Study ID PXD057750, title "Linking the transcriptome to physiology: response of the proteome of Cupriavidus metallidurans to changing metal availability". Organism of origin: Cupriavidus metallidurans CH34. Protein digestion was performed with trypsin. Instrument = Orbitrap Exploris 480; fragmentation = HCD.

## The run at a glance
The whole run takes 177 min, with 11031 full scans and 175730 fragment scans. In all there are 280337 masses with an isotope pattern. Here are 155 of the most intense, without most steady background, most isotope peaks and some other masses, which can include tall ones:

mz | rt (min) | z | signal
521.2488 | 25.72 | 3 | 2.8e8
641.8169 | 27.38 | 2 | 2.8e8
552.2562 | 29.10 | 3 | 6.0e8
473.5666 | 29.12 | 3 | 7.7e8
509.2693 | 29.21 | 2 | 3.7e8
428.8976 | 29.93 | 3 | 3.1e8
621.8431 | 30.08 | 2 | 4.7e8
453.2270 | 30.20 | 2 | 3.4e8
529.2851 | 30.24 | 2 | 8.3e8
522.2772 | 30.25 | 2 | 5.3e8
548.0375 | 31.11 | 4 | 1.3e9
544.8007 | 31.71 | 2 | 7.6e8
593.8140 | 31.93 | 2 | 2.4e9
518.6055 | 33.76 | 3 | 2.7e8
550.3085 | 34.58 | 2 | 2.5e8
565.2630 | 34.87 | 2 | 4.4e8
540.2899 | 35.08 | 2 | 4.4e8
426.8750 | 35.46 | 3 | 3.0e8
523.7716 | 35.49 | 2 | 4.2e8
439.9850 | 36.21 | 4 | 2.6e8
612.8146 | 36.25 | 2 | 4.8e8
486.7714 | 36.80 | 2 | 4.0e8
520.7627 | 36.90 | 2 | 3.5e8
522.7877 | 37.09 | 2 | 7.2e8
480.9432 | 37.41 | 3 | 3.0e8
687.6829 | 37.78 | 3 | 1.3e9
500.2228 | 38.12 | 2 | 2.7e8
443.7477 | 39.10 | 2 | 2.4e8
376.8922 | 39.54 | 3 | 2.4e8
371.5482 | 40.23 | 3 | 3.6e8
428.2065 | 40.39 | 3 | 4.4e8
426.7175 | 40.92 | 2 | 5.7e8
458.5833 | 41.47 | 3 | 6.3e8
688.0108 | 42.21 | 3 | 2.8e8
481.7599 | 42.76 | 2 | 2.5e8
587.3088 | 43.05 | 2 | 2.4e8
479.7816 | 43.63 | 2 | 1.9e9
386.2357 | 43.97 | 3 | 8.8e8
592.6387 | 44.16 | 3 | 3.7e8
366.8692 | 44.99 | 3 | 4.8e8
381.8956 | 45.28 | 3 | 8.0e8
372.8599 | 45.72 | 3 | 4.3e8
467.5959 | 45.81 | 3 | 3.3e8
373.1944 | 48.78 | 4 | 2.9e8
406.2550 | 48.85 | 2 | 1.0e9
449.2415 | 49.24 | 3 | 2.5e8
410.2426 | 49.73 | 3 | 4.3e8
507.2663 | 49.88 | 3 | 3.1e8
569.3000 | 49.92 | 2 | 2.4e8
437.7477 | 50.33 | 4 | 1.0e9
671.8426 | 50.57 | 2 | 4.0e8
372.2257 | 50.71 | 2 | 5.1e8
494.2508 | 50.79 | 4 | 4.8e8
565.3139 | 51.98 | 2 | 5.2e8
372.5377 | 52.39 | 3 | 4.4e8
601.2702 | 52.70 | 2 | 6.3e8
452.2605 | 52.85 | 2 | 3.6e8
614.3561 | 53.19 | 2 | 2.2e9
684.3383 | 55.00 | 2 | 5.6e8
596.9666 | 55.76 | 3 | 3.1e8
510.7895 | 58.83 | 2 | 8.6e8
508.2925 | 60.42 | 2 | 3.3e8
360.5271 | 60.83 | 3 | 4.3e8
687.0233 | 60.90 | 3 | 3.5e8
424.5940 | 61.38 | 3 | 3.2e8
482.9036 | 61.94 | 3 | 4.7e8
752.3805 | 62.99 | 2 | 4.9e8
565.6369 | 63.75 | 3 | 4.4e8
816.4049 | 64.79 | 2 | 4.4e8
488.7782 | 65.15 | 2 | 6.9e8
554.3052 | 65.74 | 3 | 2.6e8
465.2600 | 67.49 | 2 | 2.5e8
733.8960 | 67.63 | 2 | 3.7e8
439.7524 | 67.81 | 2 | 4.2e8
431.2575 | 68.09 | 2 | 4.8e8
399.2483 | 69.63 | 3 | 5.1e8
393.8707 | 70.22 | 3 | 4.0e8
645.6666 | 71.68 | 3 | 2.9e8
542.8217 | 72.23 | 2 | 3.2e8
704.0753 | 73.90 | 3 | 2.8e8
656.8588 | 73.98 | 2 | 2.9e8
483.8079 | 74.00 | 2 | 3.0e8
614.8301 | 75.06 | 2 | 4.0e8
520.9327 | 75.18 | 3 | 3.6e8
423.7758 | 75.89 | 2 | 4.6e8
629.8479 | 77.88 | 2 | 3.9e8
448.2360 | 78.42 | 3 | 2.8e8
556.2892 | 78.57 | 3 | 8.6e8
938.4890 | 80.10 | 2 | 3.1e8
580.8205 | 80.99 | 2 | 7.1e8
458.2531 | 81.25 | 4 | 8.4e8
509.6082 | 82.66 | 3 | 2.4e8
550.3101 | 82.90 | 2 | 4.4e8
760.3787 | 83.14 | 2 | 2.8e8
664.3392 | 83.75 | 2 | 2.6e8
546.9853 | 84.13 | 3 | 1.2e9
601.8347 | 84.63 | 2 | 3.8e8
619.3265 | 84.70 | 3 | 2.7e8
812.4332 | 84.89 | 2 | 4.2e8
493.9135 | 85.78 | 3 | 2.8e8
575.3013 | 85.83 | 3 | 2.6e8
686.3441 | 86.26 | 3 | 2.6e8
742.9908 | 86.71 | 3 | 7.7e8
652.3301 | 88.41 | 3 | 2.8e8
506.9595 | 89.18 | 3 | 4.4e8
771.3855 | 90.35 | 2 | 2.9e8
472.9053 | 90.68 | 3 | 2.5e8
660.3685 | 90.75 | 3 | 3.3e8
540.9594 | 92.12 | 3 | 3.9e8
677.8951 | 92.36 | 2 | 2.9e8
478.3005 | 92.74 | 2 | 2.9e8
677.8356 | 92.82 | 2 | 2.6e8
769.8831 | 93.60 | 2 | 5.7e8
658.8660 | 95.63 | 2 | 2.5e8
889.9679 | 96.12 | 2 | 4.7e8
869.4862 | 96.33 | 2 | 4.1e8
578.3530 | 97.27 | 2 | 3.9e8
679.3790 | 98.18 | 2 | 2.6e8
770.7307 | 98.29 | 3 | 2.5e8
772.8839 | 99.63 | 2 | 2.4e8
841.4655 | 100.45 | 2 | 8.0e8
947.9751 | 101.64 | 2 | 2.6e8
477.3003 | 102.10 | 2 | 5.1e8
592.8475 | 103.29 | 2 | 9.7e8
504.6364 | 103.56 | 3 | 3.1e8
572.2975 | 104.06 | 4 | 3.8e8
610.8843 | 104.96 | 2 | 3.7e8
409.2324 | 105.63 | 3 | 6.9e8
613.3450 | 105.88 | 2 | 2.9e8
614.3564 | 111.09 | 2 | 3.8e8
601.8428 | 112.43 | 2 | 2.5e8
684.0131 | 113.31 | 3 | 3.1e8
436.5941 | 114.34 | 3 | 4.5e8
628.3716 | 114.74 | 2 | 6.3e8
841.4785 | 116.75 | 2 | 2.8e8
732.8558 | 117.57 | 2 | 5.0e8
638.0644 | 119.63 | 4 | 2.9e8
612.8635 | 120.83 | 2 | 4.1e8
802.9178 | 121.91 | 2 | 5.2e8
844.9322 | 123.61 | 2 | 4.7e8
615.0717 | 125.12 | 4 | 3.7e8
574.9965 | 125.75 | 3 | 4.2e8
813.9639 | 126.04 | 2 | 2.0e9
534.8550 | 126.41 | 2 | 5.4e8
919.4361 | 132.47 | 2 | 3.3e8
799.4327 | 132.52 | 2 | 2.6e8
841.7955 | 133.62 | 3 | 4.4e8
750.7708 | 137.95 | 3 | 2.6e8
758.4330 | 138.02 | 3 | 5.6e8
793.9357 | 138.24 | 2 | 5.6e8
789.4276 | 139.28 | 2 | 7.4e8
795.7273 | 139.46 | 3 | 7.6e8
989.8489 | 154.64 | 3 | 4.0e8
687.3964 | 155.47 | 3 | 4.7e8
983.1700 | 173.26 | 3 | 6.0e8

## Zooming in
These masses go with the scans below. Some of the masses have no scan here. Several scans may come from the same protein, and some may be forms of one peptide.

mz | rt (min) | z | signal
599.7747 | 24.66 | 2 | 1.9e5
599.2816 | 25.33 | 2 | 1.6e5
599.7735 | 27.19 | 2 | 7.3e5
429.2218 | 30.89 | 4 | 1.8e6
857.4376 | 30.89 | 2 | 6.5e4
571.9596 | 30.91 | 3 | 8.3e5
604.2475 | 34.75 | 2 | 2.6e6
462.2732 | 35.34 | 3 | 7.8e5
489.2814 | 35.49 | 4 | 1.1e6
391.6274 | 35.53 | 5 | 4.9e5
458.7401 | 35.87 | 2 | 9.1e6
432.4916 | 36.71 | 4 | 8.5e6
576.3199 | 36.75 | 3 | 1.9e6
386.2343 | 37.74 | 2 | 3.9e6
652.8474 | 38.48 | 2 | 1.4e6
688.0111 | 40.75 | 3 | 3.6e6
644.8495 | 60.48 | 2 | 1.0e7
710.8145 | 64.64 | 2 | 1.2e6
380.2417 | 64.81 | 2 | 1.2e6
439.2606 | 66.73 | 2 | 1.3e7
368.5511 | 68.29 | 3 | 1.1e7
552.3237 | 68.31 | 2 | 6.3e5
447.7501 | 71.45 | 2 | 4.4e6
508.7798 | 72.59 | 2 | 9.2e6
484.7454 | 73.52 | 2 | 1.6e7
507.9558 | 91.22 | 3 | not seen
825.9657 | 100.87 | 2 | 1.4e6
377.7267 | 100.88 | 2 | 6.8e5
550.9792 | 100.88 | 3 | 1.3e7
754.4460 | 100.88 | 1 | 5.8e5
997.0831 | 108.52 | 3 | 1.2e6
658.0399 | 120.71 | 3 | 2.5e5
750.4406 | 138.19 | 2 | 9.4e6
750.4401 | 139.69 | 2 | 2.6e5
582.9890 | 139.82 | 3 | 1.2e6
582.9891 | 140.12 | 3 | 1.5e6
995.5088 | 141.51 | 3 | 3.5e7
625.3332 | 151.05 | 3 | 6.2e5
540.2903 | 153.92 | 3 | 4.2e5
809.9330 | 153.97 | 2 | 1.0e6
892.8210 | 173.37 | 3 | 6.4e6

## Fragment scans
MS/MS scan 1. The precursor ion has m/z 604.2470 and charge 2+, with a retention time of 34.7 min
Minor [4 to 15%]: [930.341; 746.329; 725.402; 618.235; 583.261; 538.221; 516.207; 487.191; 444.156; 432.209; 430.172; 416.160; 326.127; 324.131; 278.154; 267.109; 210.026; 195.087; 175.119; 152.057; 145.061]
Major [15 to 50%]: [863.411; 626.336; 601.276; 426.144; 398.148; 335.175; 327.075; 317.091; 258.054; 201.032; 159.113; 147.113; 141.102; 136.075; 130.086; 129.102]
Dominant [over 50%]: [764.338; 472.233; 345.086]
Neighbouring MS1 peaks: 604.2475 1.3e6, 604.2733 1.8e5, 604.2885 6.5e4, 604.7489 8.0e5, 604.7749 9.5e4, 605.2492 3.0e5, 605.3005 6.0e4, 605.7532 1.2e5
Assignment: C[Pyro-carbamidomethyl]GGSVYEHGMK
Match confidence: 75%
Runners-up: none in contention
Fragment assignments: y1-H2O (129.10), y1-NH3 (130.09), imm Y (136.08), GS internal (145.06), y1 (147.11), HG internal (195.09), b2 (201.03), b3 (258.05), EH internal (267.11), y2 (278.15), a4 (317.09), EHG internal (324.13), HGM internal (326.13), b4-H2O (327.08), y3 (335.18), b4 (345.09), a5 (416.16), b5-H2O (426.14), YEH internal (430.17), y7^2 (432.21), b5 (444.16), y4 (472.23), YEHG internal (487.19), y5-H2O (583.26), y5 (601.28), y6-H2O (746.33), y6 (764.34), y7 (863.41), b9 (930.34)

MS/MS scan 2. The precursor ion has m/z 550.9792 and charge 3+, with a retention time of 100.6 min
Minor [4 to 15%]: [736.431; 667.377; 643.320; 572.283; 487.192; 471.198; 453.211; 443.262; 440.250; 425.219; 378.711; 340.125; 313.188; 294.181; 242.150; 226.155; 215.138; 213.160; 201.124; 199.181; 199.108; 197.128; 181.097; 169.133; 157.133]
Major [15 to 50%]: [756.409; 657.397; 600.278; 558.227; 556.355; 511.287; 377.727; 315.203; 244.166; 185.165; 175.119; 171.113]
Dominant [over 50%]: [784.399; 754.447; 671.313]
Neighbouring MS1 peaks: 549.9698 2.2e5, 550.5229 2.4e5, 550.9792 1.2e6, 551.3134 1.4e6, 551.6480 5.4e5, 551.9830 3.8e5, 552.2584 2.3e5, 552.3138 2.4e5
Assignment: ISDHFAIIPTLQAPK
Match confidence: 99%
Runners-up: none in contention
Fragment assignments: PT-CO internal (171.11), PT-H2O internal (181.10), TL-H2O internal (197.13), PT internal (199.11), b2 (201.12), TL internal (215.14), y2-H2O (226.16), LQ internal (242.15), y2 (244.17), LQA internal (313.19), y3 (315.20), SDH internal (340.13), y7^2 (377.73), PTLQ internal (440.25), y4 (443.26), b4 (453.21), DHFA internal (471.20), SDHF internal (487.19), PTLQA internal (511.29), a5 (572.28), b5 (600.28), a6 (643.32), y6 (657.40), b6 (671.31), y7-H2O (736.43), y7 (754.45), a7 (756.41), b7 (784.40)

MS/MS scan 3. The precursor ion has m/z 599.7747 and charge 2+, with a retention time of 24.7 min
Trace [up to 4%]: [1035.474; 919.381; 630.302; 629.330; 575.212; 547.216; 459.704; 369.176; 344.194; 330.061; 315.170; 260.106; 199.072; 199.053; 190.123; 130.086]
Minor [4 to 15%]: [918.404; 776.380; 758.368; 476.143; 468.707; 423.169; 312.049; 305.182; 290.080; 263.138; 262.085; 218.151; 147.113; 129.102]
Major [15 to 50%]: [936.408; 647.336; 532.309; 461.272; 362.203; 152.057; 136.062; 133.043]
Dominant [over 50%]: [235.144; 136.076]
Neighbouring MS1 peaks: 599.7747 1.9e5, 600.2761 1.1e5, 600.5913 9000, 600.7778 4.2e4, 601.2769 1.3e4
Assignment: YVC[Carbamidomethyl]EN[Deamidated]AVGSAK
Match confidence: 99%
Runners-up: none in contention
Fragment assignments: y1-H2O (129.10), y1-NH3 (130.09), imm C(cam) (133.04), imm Y (136.08), y1 (147.11), y2 (218.15), a2 (235.14), VC[Carbamidomethyl] internal (260.11), C[Carbamidomethyl]E-CO internal (262.09), b2 (263.14), C[Carbamidomethyl]E internal (290.08), y3 (305.18), y4-H2O (344.19), y4 (362.20), b3 (423.17), y9-H2O^2 (459.70), y5 (461.27), y9^2 (468.71), C[Carbamidomethyl]EN[Deamidated]A internal (476.14), y6 (532.31), y7-H2O (629.33), y7 (647.34), y8-H2O (758.37), y8 (776.38), y9-H2O (918.40), y9-NH3 (919.38), y9 (936.41), y10 (1035.47)

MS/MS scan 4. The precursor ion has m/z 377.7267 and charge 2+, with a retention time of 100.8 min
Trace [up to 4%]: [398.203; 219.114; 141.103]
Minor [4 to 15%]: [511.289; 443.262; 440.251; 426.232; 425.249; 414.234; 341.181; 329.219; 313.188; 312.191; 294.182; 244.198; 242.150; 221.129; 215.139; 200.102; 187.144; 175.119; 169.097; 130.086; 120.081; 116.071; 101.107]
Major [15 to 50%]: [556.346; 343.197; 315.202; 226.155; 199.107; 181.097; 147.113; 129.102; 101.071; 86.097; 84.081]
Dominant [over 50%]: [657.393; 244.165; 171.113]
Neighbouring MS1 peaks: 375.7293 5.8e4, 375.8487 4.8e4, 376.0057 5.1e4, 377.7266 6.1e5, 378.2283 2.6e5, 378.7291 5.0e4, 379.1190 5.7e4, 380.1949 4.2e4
Relative to scan 2, this peptide measures about 896.48 Da lighter. The two peak together, so the shorter may have broken off the longer in the ion source. Recurring here: scan 2's y2, y3, y4 and y6.
Assignment: PTLQAPK
Match confidence: 99%
Runners-up: none in contention
Fragment assignments: imm K-NH3 (84.08), imm L/I (86.10), imm Q (101.07), imm K (101.11), y1-H2O (129.10), y1-NH3 (130.09), AP-CO internal (141.10), y1 (147.11), AP internal (169.10), a2 (171.11), b2-H2O (181.10), TL-CO internal (187.14), b2 (199.11), QA internal (200.10), TL internal (215.14), y2-H2O (226.16), LQ internal (242.15), y2 (244.17), b3-H2O (294.18), b3 (312.19), LQA internal (313.19), y3 (315.20), TLQ internal (343.20), TLQA internal (414.23), y4-H2O (425.25), y4-NH3 (426.23), b4 (440.25), y4 (443.26), b5 (511.29), y5 (556.35), y6 (657.39)

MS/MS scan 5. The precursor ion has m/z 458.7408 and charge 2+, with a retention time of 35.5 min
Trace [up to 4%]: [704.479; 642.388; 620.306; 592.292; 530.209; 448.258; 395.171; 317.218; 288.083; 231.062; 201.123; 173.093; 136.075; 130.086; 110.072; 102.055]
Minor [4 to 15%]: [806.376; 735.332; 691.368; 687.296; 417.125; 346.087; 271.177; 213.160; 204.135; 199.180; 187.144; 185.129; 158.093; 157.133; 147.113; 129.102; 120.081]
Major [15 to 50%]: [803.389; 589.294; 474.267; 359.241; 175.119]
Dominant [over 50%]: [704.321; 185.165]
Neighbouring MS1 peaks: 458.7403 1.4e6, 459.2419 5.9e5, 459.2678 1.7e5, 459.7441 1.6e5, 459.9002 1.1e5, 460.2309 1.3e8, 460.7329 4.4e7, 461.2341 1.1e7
Assignment: LVDDDALR
Match confidence: 99%
Runners-up: none in contention
Fragment assignments: AL-CO internal (157.13), y1-NH3 (158.09), y1 (175.12), AL internal (185.13), a2 (185.17), b2 (213.16), DD internal (231.06), y2-NH3 (271.18), DDD internal (346.09), y3 (359.24), DDDA internal (417.13), y4 (474.27), y5 (589.29), y6-NH3 (687.30), y6 (704.32), y7 (803.39)

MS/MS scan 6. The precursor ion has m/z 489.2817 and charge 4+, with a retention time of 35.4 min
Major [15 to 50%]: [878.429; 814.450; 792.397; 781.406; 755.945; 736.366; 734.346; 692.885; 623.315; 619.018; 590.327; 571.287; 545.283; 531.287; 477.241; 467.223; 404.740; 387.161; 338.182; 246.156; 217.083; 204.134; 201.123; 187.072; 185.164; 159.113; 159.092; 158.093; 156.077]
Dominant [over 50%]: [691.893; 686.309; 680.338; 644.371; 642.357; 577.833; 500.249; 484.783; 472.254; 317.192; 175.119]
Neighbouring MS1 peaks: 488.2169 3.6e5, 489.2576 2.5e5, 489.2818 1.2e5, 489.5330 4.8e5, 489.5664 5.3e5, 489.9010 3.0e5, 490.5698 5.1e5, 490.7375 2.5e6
Assignment: VKTDKVESVGLTTRPPAR
Match confidence: 90%
Runners-up: none in contention
Fragment assignments: y1-NH3 (158.09), y1 (175.12), y2 (246.16), y9^2 (484.78), y11^2 (577.83), y17^3 (619.02), y12^2 (642.36), y13^2 (691.89), y14^2 (755.95)
Probable second peptide in the scan: RDDIADTGGVEYR (3+), giving y2 (338.18), b3 (387.16), y3 (467.22), b4 (500.25), b5 (571.29), y5 (623.32), y6 (680.34), b6 (686.31)

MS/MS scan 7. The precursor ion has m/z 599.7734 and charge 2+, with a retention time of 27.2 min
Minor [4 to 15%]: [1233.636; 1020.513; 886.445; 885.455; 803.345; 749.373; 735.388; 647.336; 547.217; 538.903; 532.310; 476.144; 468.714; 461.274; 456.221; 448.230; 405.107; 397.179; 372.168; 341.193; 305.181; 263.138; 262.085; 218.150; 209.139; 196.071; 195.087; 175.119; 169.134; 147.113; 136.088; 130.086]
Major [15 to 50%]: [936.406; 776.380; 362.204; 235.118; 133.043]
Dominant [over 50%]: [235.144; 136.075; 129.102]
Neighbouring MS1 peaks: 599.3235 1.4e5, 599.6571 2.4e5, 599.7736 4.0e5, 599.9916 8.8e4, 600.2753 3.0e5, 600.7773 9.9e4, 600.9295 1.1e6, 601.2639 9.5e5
Same precursor as scan 3, but 2 min later. The peaks in common include that scan's y3, y4, y5, y6, y7, y8, y9 and y9^2.
Assignment: YVC[Carbamidomethyl]EN[Deamidated]AVGSAK
Match confidence: 99%
Runners-up: none in contention
Fragment assignments: y1-H2O (129.10), y1-NH3 (130.09), imm C(cam) (133.04), imm Y (136.08), y1 (147.11), y2 (218.15), a2 (235.14), b2 (263.14), y3 (305.18), y4 (362.20), C[Carbamidomethyl]EN[Deamidated] internal (405.11), y5 (461.27), y9^2 (468.71), C[Carbamidomethyl]EN[Deamidated]A internal (476.14), y6 (532.31), y7 (647.34), y8 (776.38), y9 (936.41)

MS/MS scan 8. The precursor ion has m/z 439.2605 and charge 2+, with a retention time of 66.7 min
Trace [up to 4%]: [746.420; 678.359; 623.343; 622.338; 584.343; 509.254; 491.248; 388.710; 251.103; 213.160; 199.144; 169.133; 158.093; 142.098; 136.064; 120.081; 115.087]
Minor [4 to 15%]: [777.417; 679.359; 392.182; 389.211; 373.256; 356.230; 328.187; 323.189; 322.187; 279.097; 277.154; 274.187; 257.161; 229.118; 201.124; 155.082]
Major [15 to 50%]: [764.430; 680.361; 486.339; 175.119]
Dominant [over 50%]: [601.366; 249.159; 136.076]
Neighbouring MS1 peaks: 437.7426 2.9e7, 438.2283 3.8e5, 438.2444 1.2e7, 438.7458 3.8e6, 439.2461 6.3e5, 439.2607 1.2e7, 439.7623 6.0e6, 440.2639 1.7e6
Assignment: LYDLVVR
Match confidence: 99%
Runners-up: none in contention
Fragment assignments: imm Y (136.08), y1-NH3 (158.09), y1 (175.12), VV internal (199.14), DL-CO internal (201.12), LV internal (213.16), DL internal (229.12), a2 (249.16), YD-CO internal (251.10), y2-NH3 (257.16), y2 (274.19), b2 (277.15), YD internal (279.10), DLV internal (328.19), y3-NH3 (356.23), y3 (373.26), b3 (392.18), y4 (486.34), YDLV internal (491.25), y5-NH3 (584.34), y5 (601.37), y6-H2O (746.42), y6 (764.43)

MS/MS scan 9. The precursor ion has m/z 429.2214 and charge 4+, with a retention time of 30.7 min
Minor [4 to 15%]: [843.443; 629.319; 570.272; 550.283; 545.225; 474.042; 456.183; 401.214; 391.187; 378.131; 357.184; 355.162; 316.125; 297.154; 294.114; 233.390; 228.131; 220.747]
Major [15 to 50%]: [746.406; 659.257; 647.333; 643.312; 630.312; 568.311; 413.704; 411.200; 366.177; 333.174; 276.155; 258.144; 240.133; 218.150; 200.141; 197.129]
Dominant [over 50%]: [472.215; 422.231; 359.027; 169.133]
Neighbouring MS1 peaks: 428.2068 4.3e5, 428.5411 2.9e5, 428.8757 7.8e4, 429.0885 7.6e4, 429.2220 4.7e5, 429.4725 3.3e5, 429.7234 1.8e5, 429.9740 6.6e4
Assignment: DDKDANLVPVQKDEK
Match confidence: 99%
Runners-up: none in contention
Fragment assignments: y2-H2O (258.14), y2 (276.16), y3 (391.19), y7^2 (422.23), b5 (545.23), PVQKD internal (568.31), y5-H2O (629.32), y5-NH3 (630.31), y5 (647.33), b6 (659.26), y6 (746.41), y7 (843.44)
Probable second peptide in the scan: RAEDPAFYDAK (3+), giving y2 (218.15), y3 (333.17), b3 (357.18), b4 (472.22), y5 (643.31)

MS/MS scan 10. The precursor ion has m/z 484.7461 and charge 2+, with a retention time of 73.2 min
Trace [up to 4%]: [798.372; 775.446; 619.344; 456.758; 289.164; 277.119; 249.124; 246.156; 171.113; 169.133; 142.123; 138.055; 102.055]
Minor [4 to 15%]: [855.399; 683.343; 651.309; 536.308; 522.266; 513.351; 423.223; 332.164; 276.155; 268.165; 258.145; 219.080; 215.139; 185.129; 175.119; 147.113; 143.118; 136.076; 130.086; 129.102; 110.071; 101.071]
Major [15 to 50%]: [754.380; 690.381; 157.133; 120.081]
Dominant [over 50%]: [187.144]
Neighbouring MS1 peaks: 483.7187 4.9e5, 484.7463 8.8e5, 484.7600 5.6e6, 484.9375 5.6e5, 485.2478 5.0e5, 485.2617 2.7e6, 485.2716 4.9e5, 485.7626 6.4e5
Assignment: IGFEFEAR
Match confidence: 99%
Runners-up: none in contention
Fragment assignments: imm E (102.06), imm F (120.08), a2 (143.12), b2 (171.11), y1 (175.12), y2 (246.16), y4 (522.27), y5 (651.31), y6 (798.37), y7 (855.40)
Probable second peptide in the scan: TLAM[Oxidation]IFEK (2+), giving y1 (147.11), b2 (215.14), y2 (276.16), y3 (423.22), y4 (536.31), y5 (683.34), y6 (754.38)

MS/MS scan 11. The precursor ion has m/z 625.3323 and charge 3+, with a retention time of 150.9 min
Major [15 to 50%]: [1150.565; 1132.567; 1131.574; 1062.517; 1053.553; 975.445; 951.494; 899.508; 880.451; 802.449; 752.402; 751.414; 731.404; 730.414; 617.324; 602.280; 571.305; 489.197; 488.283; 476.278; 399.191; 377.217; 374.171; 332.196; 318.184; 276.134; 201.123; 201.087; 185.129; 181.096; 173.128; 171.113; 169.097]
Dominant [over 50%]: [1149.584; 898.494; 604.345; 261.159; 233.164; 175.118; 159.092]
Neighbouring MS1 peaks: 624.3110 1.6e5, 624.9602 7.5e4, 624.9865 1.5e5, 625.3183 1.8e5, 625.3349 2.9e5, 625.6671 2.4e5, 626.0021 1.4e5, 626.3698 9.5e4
Assignment: FLAVFFPTAEFQVTTR
Match confidence: 99%
Runners-up: none in contention
Fragment assignments: AV internal (171.11), VT-CO internal (173.13), y1 (175.12), LA internal (185.13), AE internal (201.09), VT internal (201.12), a2 (233.16), b2 (261.16), FQ internal (276.13), b3 (332.20), y3 (377.22), y4 (476.28), y5 (604.35), y6 (751.41), y7 (880.45), y8 (951.49), y10-H2O (1131.57), y10-NH3 (1132.57), y10 (1149.58)
Probable second peptide in the scan: LPFEDLMEPAIEIAER (3+), giving y4 (488.28), b5 (602.28), y5 (617.32), y8 (898.49), b8 (975.45)

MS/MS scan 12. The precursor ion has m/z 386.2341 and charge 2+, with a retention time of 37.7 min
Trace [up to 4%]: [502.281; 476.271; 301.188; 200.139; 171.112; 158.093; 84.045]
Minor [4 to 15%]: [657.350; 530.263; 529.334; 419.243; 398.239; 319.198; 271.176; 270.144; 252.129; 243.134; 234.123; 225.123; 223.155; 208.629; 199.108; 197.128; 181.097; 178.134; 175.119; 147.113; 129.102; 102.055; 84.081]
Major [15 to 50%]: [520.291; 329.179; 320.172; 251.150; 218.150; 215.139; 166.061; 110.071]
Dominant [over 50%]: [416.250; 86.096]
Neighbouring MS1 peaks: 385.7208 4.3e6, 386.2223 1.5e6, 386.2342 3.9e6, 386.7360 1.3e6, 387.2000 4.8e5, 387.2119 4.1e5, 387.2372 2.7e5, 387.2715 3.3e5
Assignment: ELIPTAK
Match confidence: 99%
Runners-up: none in contention
Fragment assignments: imm E-H2O (84.05), imm K-NH3 (84.08), imm L/I (86.10), a1 (102.06), y1-H2O (129.10), y1 (147.11), PT-CO internal (171.11), PT-H2O internal (181.10), PT internal (199.11), y2-H2O (200.14), y4^2 (208.63), a2 (215.14), y2 (218.15), b2-H2O (225.12), b2 (243.13), PTA internal (270.14), y3-H2O (301.19), y3 (319.20), y4-H2O (398.24), y4 (416.25), y5 (529.33)

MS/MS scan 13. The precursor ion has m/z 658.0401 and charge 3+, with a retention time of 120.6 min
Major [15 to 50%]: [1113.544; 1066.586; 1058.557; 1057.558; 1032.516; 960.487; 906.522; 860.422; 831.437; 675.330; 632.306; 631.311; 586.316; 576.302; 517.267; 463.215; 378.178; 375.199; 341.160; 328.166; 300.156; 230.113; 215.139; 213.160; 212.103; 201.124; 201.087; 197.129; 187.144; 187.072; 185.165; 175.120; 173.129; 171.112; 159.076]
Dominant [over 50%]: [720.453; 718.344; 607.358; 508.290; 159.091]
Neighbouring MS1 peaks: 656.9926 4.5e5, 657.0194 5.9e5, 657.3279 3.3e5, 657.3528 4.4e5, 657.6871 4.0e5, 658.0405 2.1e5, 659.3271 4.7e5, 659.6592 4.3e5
Assignment: [Carbamidomethyl]-TEGKILVNPGWLVIYGR
Match confidence: 35%
Runners-up: TEGK[Carbamidomethyl]ILVNPGWLVIYGR (5%)
The peaks do not settle the modification site.
Fragment assignments for the leading candidate: b1 (159.08), imm W (159.09), y1 (175.12), PGW internal (341.16), y3-NH3 (378.18), y4 (508.29), b5 (586.32), y5 (607.36), y6 (720.45), y7 (906.52), b10 (1066.59)

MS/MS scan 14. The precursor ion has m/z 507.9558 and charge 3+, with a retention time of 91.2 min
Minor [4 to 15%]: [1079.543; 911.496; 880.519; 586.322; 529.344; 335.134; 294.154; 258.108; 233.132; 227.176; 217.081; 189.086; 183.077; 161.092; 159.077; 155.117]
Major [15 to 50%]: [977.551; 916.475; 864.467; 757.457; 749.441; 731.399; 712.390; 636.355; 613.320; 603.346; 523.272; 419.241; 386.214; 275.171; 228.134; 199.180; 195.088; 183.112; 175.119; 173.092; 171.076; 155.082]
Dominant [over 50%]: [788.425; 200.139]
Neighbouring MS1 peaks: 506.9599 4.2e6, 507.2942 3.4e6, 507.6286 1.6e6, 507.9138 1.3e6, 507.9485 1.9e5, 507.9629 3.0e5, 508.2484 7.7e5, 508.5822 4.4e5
Assignment: unidentified
Part of the spectrum fits: ILTDYGFVGHPFR (3+), giving y1 (175.12), b2 (227.18), y3 (419.24), y5 (613.32), y6 (712.39), y8 (916.48), y9 (1079.54)

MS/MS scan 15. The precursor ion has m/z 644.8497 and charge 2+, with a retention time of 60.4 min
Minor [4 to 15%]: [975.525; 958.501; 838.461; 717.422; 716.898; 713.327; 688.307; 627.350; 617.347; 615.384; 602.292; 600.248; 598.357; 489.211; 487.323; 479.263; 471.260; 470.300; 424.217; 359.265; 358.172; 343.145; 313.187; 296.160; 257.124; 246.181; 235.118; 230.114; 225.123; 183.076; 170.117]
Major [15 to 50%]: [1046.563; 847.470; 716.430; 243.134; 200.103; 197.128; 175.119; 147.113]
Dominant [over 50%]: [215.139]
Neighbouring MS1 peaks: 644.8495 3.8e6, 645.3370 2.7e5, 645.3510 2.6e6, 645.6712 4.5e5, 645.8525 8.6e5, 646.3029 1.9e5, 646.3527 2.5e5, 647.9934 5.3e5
Assignment: EIAQMTQQIVK
Match confidence: 99%
Runners-up: none in contention
Fragment assignments: y1 (147.11), AQ internal (200.10), a2 (215.14), b2-H2O (225.12), TQ internal (230.11), b2 (243.13), y2 (246.18), QQ internal (257.12), b3-H2O (296.16), IAQ internal (313.19), TQQ internal (358.17), y3 (359.27), b4-H2O (424.22), y4-NH3 (470.30), TQQI internal (471.26), y8-H2O^2 (479.26), y4 (487.32), QMTQ internal (489.21), y5-NH3 (598.36), y5 (615.38), y6 (716.43), y7 (847.47), y8-NH3 (958.50), y8 (975.53), y9 (1046.56)

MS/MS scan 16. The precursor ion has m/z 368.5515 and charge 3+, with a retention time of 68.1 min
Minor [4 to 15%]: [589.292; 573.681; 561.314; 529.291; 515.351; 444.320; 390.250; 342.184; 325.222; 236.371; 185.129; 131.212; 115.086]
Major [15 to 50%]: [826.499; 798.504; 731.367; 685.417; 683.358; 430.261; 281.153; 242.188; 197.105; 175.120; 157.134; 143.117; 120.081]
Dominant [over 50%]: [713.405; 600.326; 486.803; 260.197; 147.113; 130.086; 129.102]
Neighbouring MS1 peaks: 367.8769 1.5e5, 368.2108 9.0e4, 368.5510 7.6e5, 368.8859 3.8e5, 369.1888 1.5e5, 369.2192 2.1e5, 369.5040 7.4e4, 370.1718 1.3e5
Assignment: MGRPFAAILK
Match confidence: 99%
Runners-up: none in contention
Fragment assignments: imm F (120.08), y1-H2O (129.10), y1-NH3 (130.09), y1 (147.11), AI-CO internal (157.13), AI internal (185.13), y2-H2O (242.19), y2 (260.20), y4 (444.32), y9^2 (486.80), y5 (515.35), b5 (589.29), b7 (731.37)

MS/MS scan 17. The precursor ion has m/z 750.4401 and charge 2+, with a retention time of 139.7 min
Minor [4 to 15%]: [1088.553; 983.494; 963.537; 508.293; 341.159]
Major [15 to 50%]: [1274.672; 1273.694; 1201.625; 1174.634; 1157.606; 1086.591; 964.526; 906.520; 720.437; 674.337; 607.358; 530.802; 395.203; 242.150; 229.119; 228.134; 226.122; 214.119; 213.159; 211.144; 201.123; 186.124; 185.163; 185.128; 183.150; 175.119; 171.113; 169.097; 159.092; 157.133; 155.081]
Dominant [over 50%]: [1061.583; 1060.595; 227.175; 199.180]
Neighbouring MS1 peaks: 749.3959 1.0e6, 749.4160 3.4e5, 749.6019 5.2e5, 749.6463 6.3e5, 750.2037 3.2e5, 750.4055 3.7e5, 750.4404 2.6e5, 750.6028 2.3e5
Assignment: ILVNPGWLVIYGR
Match confidence: 99%
Runners-up: none in contention
Fragment assignments: PG internal (155.08), imm W (159.09), y1 (175.12), LV-CO internal (185.16), VN-CO internal (186.12), a2 (199.18), LV internal (213.16), VN internal (214.12), b2 (227.18), PGW internal (341.16), y3 (395.20), y4 (508.29), y9^2 (530.80), y5 (607.36), y6 (720.44), y7 (906.52), y8 (963.54), y9 (1060.60), y10-NH3 (1157.61), y10 (1174.63), y11 (1273.69)

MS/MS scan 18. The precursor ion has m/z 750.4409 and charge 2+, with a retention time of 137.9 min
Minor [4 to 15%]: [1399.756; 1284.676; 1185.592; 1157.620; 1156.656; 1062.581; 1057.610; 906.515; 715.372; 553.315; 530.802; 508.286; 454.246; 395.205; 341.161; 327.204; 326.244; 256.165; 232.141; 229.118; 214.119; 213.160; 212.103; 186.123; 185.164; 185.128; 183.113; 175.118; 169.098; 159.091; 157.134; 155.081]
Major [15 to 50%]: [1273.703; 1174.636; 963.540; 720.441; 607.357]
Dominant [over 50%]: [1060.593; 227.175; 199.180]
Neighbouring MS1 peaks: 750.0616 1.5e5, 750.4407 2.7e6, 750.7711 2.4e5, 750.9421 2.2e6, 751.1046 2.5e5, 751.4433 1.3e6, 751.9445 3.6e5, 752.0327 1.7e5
Same precursor as scan 17, but 2 min earlier. The peaks in common include that scan's y5, y6, y7, y8, y9, y9^2, y10 and y11.
Assignment: ILVNPGWLVIYGR
Match confidence: 99%
Runners-up: none in contention
Fragment assignments: PG internal (155.08), imm W (159.09), y1 (175.12), LV-CO internal (185.16), VN-CO internal (186.12), a2 (199.18), NP internal (212.10), LV internal (213.16), VN internal (214.12), b2 (227.18), y2 (232.14), b3 (326.24), LVN internal (327.20), PGW internal (341.16), y3 (395.21), PGWL internal (454.25), y4 (508.29), y9^2 (530.80), PGWLV internal (553.32), y5 (607.36), y6 (720.44), y7 (906.52), y8 (963.54), y9 (1060.59), y10-NH3 (1157.62), y10 (1174.64), y11 (1273.70)

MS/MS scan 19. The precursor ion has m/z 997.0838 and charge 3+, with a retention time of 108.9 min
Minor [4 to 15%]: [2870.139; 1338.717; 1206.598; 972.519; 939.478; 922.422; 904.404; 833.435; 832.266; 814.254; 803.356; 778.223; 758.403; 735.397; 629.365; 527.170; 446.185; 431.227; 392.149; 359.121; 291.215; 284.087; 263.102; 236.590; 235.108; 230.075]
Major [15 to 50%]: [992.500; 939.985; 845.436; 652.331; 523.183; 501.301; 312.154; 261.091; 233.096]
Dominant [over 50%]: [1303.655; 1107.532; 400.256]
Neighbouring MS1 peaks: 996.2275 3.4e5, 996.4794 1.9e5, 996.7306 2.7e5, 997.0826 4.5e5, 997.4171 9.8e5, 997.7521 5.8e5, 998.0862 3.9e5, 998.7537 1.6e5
Assignment: MEFDFGQNDDEGDGEPVDFSEQTPVGK
Match confidence: 90%
Runners-up: none in contention
Fragment assignments: a2 (233.10), FS internal (235.11), b2 (261.09), FD internal (263.10), PVD internal (312.15), EGDG internal (359.12), y4 (400.26), SEQT internal (446.19), y5 (501.30), b4 (523.18), y6 (629.37), y12^2 (652.33), y7 (758.40), y8 (845.44), y9 (992.50), y10 (1107.53), y11 (1206.60), y12 (1303.66)

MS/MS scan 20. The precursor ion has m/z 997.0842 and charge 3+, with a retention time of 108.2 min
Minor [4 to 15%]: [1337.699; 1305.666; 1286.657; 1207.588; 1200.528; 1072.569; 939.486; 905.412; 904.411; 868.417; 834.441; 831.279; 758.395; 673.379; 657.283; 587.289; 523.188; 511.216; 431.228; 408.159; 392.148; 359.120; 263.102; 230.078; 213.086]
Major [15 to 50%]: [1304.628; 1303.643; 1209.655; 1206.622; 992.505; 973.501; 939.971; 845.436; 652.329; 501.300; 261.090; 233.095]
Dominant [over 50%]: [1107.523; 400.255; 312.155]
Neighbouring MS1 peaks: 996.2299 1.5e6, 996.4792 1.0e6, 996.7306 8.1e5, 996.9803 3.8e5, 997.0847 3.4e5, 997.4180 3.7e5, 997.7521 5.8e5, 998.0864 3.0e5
Same precursor as scan 19. Shared peaks include scan 19's y5, y7, y8, y9, y10, y11, y12 and y12^2.
Assignment: MEFDFGQNDDEGDGEPVDFSEQTPVGK
Match confidence: 90%
Runners-up: none in contention
Fragment assignments: ND internal (230.08), a2 (233.10), b2 (261.09), FD internal (263.10), PVD internal (312.16), EGDG internal (359.12), EFD internal (392.15), y4 (400.26), b3 (408.16), y5 (501.30), b4 (523.19), y12^2 (652.33), y7 (758.40), y8 (845.44), y9 (992.51), y10 (1107.52), y11 (1206.62), y12 (1303.64)

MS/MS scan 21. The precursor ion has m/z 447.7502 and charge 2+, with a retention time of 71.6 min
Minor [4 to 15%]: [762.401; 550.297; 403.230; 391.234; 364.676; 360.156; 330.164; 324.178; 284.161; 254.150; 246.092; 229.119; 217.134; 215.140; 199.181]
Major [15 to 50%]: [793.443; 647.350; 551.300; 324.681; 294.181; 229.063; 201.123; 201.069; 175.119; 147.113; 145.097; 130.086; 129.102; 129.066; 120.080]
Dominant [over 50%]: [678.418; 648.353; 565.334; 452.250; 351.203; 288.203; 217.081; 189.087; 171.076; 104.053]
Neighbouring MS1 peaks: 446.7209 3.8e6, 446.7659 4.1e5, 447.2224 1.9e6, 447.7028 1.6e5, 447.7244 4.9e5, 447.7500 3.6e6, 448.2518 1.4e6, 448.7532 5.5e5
Assignment: TDLLTGFK
Match confidence: 99%
Runners-up: none in contention
Fragment assignments: imm F (120.08), y1-H2O (129.10), y1-NH3 (130.09), y1 (147.11), a2 (189.09), DL-CO internal (201.12), LT internal (215.14), b2 (217.08), DL internal (229.12), y2 (294.18), b3 (330.16), y3 (351.20), y4 (452.25), y5 (565.33), y6 (678.42), y7 (793.44)

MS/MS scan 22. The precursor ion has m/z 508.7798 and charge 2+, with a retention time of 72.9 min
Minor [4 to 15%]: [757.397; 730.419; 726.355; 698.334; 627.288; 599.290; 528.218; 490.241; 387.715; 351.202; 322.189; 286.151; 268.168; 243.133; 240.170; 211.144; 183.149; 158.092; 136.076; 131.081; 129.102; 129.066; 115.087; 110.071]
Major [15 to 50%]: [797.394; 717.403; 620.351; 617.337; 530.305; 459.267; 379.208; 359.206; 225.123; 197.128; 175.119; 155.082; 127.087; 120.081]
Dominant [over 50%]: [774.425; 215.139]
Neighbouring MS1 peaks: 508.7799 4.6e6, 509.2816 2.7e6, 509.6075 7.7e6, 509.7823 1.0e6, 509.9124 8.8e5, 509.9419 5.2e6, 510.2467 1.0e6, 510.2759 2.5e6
Assignment: EIGPLQGFR
Match confidence: 99%
Runners-up: none in contention
Fragment assignments: imm F (120.08), GP-CO internal (127.09), GP internal (155.08), y1-NH3 (158.09), y1 (175.12), PL-CO internal (183.15), PL internal (211.14), a2 (215.14), b2-H2O (225.12), b2 (243.13), IGP internal (268.17), y2 (322.19), y6^2 (359.21), y3 (379.21), y7^2 (387.72), y4-NH3 (490.24), y5 (620.35), y6 (717.40), y7-NH3 (757.40), y7 (774.43)
Probable second peptide in the scan: GFAHDVVALSAGVQR (3+), giving y4 (459.27), b5 (528.22), y5 (530.31), y6 (617.34), b6 (627.29), b7 (726.36), y7 (730.42), b8 (797.39)

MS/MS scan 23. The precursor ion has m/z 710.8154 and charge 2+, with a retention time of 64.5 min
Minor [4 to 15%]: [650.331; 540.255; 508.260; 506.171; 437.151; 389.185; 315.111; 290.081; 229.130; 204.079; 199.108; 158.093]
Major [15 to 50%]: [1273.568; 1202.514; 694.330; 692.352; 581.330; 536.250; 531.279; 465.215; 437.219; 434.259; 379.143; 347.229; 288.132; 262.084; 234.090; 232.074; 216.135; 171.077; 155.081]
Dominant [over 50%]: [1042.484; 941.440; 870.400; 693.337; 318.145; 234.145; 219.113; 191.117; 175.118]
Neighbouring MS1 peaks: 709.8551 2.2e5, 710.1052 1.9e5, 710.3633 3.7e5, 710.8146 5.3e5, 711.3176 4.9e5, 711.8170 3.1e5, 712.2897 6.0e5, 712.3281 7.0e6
Assignment: FAC[Carbamidomethyl]TAC[Carbamidomethyl]EFSISK
Match confidence: 99%
Runners-up: none in contention
Fragment assignments: a2 (191.12), AC[Carbamidomethyl]-CO internal (204.08), y2-H2O (216.14), b2 (219.11), AC[Carbamidomethyl] internal (232.07), C[Carbamidomethyl]T-CO internal (234.09), y2 (234.15), C[Carbamidomethyl]T internal (262.08), C[Carbamidomethyl]E internal (290.08), y3 (347.23), b3 (379.14), y4 (434.26), C[Carbamidomethyl]EF internal (437.15), y5 (581.33), y6-NH3 (693.34), y7 (870.40), y8 (941.44), y9 (1042.48), y10 (1202.51), y11 (1273.57)

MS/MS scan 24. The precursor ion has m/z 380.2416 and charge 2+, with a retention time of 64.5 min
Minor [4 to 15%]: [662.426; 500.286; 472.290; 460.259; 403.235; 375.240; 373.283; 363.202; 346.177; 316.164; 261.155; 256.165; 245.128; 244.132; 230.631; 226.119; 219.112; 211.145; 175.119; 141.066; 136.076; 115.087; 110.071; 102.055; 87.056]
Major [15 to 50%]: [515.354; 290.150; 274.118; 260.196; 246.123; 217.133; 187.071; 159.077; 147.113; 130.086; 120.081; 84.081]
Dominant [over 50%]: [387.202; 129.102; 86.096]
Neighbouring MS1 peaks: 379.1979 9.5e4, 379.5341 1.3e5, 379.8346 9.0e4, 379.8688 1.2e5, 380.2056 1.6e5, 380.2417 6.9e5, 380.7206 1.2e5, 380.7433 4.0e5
Compared with scan 16, the neutral mass is about 344.16 Da lighter. Shared peaks include that scan's y1, y2 and y5. Shifted by that mass: scan 16's b5 to 245.13 (b2 here), b7 to 387.20 (b4 here).
Assignment: PFAAILK
Match confidence: 99%
Runners-up: none in contention
Fragment assignments: imm K-NH3 (84.08), imm L/I (86.10), imm F (120.08), y1-H2O (129.10), y1-NH3 (130.09), y1 (147.11), a2 (217.13), FA internal (219.11), b2 (245.13), AAI internal (256.17), y2 (260.20), FAA internal (290.15), b3 (316.16), y3 (373.28), b4 (387.20), FAAI internal (403.24), a5 (472.29), b5 (500.29), y5 (515.35), y6 (662.43)

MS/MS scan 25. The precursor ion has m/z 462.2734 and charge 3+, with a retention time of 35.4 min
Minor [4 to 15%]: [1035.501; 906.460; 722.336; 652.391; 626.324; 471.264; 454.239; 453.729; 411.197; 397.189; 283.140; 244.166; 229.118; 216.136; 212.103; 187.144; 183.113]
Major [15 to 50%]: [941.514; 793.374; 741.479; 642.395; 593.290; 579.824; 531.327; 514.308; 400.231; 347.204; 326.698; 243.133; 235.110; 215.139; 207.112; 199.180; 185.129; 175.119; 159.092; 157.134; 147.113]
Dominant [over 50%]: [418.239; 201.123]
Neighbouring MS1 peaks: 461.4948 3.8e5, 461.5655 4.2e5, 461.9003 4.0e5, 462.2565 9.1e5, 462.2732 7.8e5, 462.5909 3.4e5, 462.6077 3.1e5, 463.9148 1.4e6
Assignment: ILSSGWVKPNKR
Match confidence: 90%
Runners-up: none in contention
Fragment assignments: imm W (159.09), y1 (175.12), a2 (199.18), y3-NH3 (400.23), y4 (514.31), y10^2 (579.82), b6-H2O (626.32), y5 (642.40), y6 (741.48)

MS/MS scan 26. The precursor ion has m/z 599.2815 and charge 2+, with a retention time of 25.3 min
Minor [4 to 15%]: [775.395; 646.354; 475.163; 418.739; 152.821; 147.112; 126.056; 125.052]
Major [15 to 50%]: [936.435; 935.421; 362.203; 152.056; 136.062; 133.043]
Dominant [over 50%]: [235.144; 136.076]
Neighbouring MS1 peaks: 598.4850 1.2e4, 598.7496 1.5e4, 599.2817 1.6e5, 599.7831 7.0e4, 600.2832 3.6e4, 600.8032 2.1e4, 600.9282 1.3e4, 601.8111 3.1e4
Relative to scan 7, this peptide measures about 0.98 Da lighter. Shared peaks include that scan's y1 and y4. Shifted by that mass: scan 7's y7 to 646.35, y8 to 775.40, y9 to 935.42.
Assignment: YVC[Carbamidomethyl]ENAVGSAK
Match confidence: 95%
Runners-up: none in contention
Fragment assignments: imm C(cam) (133.04), imm Y (136.08), y1 (147.11), a2 (235.14), y4 (362.20), C[Carbamidomethyl]ENA internal (475.16), y7 (646.35), y8 (775.40), y9 (935.42)

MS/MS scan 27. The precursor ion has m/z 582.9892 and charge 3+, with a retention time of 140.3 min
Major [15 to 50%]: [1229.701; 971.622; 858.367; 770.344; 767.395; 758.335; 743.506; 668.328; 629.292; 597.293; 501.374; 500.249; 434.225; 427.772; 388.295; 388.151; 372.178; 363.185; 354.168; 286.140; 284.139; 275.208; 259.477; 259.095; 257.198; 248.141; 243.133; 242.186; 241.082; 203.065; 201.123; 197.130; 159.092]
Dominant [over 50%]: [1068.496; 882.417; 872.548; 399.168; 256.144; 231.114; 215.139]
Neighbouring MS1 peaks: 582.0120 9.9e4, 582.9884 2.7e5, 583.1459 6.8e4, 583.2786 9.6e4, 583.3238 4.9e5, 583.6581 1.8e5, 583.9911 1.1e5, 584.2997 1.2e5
Assignment: QFEIEEVEELLLKK
Match confidence: 99%
Runners-up: none in contention
Fragment assignments: a2 (248.14), y2-H2O (257.20), y2 (275.21), EIE-H2O internal (354.17), EIE internal (372.18), b3-NH3 (388.15), y3 (388.30), y7-H2O^2 (427.77), b4-H2O (500.25), y4 (501.37), b5-H2O (629.29), y6 (743.51), b6-H2O (758.34), y7 (872.55), y8 (971.62), y10 (1229.70)

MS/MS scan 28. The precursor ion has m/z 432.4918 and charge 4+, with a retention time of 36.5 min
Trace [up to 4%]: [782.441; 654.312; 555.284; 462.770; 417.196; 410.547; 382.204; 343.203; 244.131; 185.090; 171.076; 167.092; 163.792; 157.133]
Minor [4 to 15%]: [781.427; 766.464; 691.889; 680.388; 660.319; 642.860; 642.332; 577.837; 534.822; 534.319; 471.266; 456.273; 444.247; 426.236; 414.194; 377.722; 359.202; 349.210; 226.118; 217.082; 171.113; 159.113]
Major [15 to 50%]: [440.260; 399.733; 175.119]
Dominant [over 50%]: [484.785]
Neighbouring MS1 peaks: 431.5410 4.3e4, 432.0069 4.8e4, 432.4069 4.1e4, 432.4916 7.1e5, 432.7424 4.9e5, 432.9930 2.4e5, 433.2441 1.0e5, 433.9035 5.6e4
Relative to scan 6, this peptide measures about 227.16 Da lighter. Shared peaks include scan 6's y1, y9^2, y11^2 and y13^2.
Assignment: TDKVESVGLTTRPPAR
Match confidence: 99%
Runners-up: none in contention
Fragment assignments: GL internal (171.11), y1 (175.12), b2 (217.08), DK internal (244.13), y3 (343.20), y6^2 (349.21), TTR internal (359.20), y7^2 (399.73), b4-H2O (426.24), y4 (440.26), b4 (444.25), y8^2 (456.27), y9^2 (484.79), y10^2 (534.32), y10^2 isotope (534.82), b5-H2O (555.28), y11^2 (577.84), b6 (660.32), y6-NH3 (680.39), y13^2 (691.89), y7-NH3 (781.43)

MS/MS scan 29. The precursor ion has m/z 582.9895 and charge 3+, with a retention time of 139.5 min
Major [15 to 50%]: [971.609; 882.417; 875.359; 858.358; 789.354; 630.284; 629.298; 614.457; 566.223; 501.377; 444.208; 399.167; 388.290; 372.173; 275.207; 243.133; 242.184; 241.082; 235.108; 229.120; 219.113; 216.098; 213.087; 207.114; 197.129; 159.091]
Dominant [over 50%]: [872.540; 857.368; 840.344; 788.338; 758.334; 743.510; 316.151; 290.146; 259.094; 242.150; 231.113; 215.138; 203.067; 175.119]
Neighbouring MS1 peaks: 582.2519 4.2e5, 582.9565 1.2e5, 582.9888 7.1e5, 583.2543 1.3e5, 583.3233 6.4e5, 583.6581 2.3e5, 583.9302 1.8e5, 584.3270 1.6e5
The same precursor as scan 27. The peaks in common include that scan's y2, y3, y4, y7 and y8.
Assignment: QFEIEEVEELLLKK
Match confidence: 99%
Runners-up: none in contention
Fragment assignments: y2 (275.21), EIE internal (372.17), y3 (388.29), y4 (501.38), y5 (614.46), b6-H2O (758.33), y7 (872.54), y8 (971.61)

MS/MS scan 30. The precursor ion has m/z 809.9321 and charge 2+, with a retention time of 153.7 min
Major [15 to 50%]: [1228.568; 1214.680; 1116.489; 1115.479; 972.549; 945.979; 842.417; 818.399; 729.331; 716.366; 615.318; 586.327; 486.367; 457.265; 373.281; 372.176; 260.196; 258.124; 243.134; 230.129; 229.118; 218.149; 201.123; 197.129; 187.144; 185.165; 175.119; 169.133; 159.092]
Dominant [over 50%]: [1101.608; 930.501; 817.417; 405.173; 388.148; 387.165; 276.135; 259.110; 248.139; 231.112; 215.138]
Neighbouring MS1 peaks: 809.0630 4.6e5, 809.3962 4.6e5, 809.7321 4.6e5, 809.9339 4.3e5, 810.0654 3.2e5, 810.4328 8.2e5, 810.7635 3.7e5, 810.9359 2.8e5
Compared with scan 27, this peptide measures about 128.10 Da lighter. Shifted by that mass: that scan's y3 to 260.20 (y2 here), y4 to 373.28 (y3 here), y10 to 1101.61 (y9 here).
Assignment: QFEIEEVEELLLK
Match confidence: 99%
Runners-up: none in contention
Fragment assignments: EV-CO internal (201.12), EI-CO internal (215.14), EV internal (229.12), EI internal (243.13), a2 (248.14), b2-H2O (258.12), b2-NH3 (259.11), y2 (260.20), b2 (276.14), EIE internal (372.18), y3 (373.28), b3-H2O (387.17), b3-NH3 (388.15), b3 (405.17), y4 (486.37), y8 (972.55), y9 (1101.61), b9-H2O (1115.48), b9-NH3 (1116.49), y10 (1214.68), b10-H2O (1228.57)

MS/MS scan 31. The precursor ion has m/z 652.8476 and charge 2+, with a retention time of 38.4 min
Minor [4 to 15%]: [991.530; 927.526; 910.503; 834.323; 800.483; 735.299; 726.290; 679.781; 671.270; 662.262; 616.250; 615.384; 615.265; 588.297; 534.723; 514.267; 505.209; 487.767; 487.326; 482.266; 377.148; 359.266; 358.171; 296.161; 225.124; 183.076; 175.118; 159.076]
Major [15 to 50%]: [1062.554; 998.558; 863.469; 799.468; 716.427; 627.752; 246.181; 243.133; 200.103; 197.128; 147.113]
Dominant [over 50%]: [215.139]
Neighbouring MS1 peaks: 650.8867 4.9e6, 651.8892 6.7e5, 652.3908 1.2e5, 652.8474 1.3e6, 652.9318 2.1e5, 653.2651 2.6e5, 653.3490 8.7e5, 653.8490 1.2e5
Relative to scan 15, the neutral mass is about 16.00 Da heavier. The peaks in common include that scan's b2, y1, y2, y3, y4, y5 and y6. Shifted by that mass: scan 15's y7 to 863.47, y8 to 991.53, y9 to 1062.55.
Assignment: EIAQM[Oxidation]TQQIVK
Match confidence: 99%
Runners-up: none in contention
Fragment assignments: y1 (147.11), AQ internal (200.10), a2 (215.14), b2-H2O (225.12), b2 (243.13), y2 (246.18), b3-H2O (296.16), TQQ internal (358.17), y3 (359.27), QM[Oxidation]T internal (377.15), y4 (487.33), QM[Oxidation]TQ internal (505.21), y5 (615.38), y6 (716.43), y7-CH4SO (799.47), y7 (863.47), y8-CH4SO (927.53), y8 (991.53), y9-CH4SO (998.56), y9 (1062.55)

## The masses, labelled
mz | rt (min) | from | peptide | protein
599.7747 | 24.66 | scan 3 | YVC[Carbamidomethyl]EN[Deamidated]AVGSAK | topB
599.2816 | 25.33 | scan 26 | YVC[Carbamidomethyl]ENAVGSAK | topB
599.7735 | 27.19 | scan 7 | YVC[Carbamidomethyl]EN[Deamidated]AVGSAK | topB
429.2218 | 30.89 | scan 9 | DDKDANLVPVQKDEK | topB
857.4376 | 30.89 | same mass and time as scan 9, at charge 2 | DDKDANLVPVQKDEK | topB
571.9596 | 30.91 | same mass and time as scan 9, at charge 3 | DDKDANLVPVQKDEK | topB
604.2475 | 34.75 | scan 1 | C[Pyro-carbamidomethyl]GGSVYEHGMK (uncertain) | topB, if the peptide is right
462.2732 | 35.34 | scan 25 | ILSSGWVKPNKR | topB
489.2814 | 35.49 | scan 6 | VKTDKVESVGLTTRPPAR | topB
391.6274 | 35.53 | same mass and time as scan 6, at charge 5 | VKTDKVESVGLTTRPPAR | topB
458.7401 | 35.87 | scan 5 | LVDDDALR | topB
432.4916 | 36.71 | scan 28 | TDKVESVGLTTRPPAR | topB
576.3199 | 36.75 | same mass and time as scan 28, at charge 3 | TDKVESVGLTTRPPAR | topB
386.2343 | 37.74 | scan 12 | ELIPTAK | topB
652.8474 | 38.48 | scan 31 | EIAQM[Oxidation]TQQIVK | topB
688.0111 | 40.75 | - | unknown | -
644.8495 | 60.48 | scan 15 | EIAQMTQQIVK | topB
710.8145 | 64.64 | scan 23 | FAC[Carbamidomethyl]TAC[Carbamidomethyl]EFSISK | topB
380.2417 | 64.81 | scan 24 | PFAAILK | topB
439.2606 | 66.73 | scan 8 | LYDLVVR | topB
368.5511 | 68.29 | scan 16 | MGRPFAAILK | topB
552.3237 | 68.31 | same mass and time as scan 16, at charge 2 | MGRPFAAILK | topB
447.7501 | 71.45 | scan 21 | TDLLTGFK | topB
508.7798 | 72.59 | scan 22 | EIGPLQGFR | topB
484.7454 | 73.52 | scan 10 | IGFEFEAR | topB
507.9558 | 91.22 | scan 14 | unknown | -
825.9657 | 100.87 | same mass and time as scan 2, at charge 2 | ISDHFAIIPTLQAPK | topB
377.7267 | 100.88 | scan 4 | PTLQAPK | topB
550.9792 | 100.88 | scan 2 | ISDHFAIIPTLQAPK | topB
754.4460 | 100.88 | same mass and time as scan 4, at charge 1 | PTLQAPK | topB
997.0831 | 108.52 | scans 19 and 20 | MEFDFGQNDDEGDGEPVDFSEQTPVGK | topB
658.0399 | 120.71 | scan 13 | [Carbamidomethyl]-TEGKILVNPGWLVIYGR (only a guess) | topB, if the peptide is right
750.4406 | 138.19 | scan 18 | ILVNPGWLVIYGR | topB
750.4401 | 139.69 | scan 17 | ILVNPGWLVIYGR | topB
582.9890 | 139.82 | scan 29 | QFEIEEVEELLLKK | topB
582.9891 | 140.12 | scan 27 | QFEIEEVEELLLKK | topB
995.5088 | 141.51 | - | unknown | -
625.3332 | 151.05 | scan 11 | FLAVFFPTAEFQVTTR | topB
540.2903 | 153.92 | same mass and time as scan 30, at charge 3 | QFEIEEVEELLLK | topB
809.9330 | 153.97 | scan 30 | QFEIEEVEELLLK | topB
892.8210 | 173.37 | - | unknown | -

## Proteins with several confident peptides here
- Scans 2, 3, 4, 5, 6, 7, 8, 9, 10, 11, 12, 15, 16, 17, 18, 19, 20, 21, 22, 23, 24, 25, 26, 27, 28, 29, 30 and 31: 22 peptides of DNA topoisomerase (topB, Q1LHD5). These scans cover residues 364-375, 382-396, 405-411, 413-428, 443-455, 461-493, 509-516, 549-555, 600-610, 645-656, 662-684, 687-696, 707-733, 748-758, 787-794 and 814-821 of its 891 residues. Scans 1 and 13 may belong here too.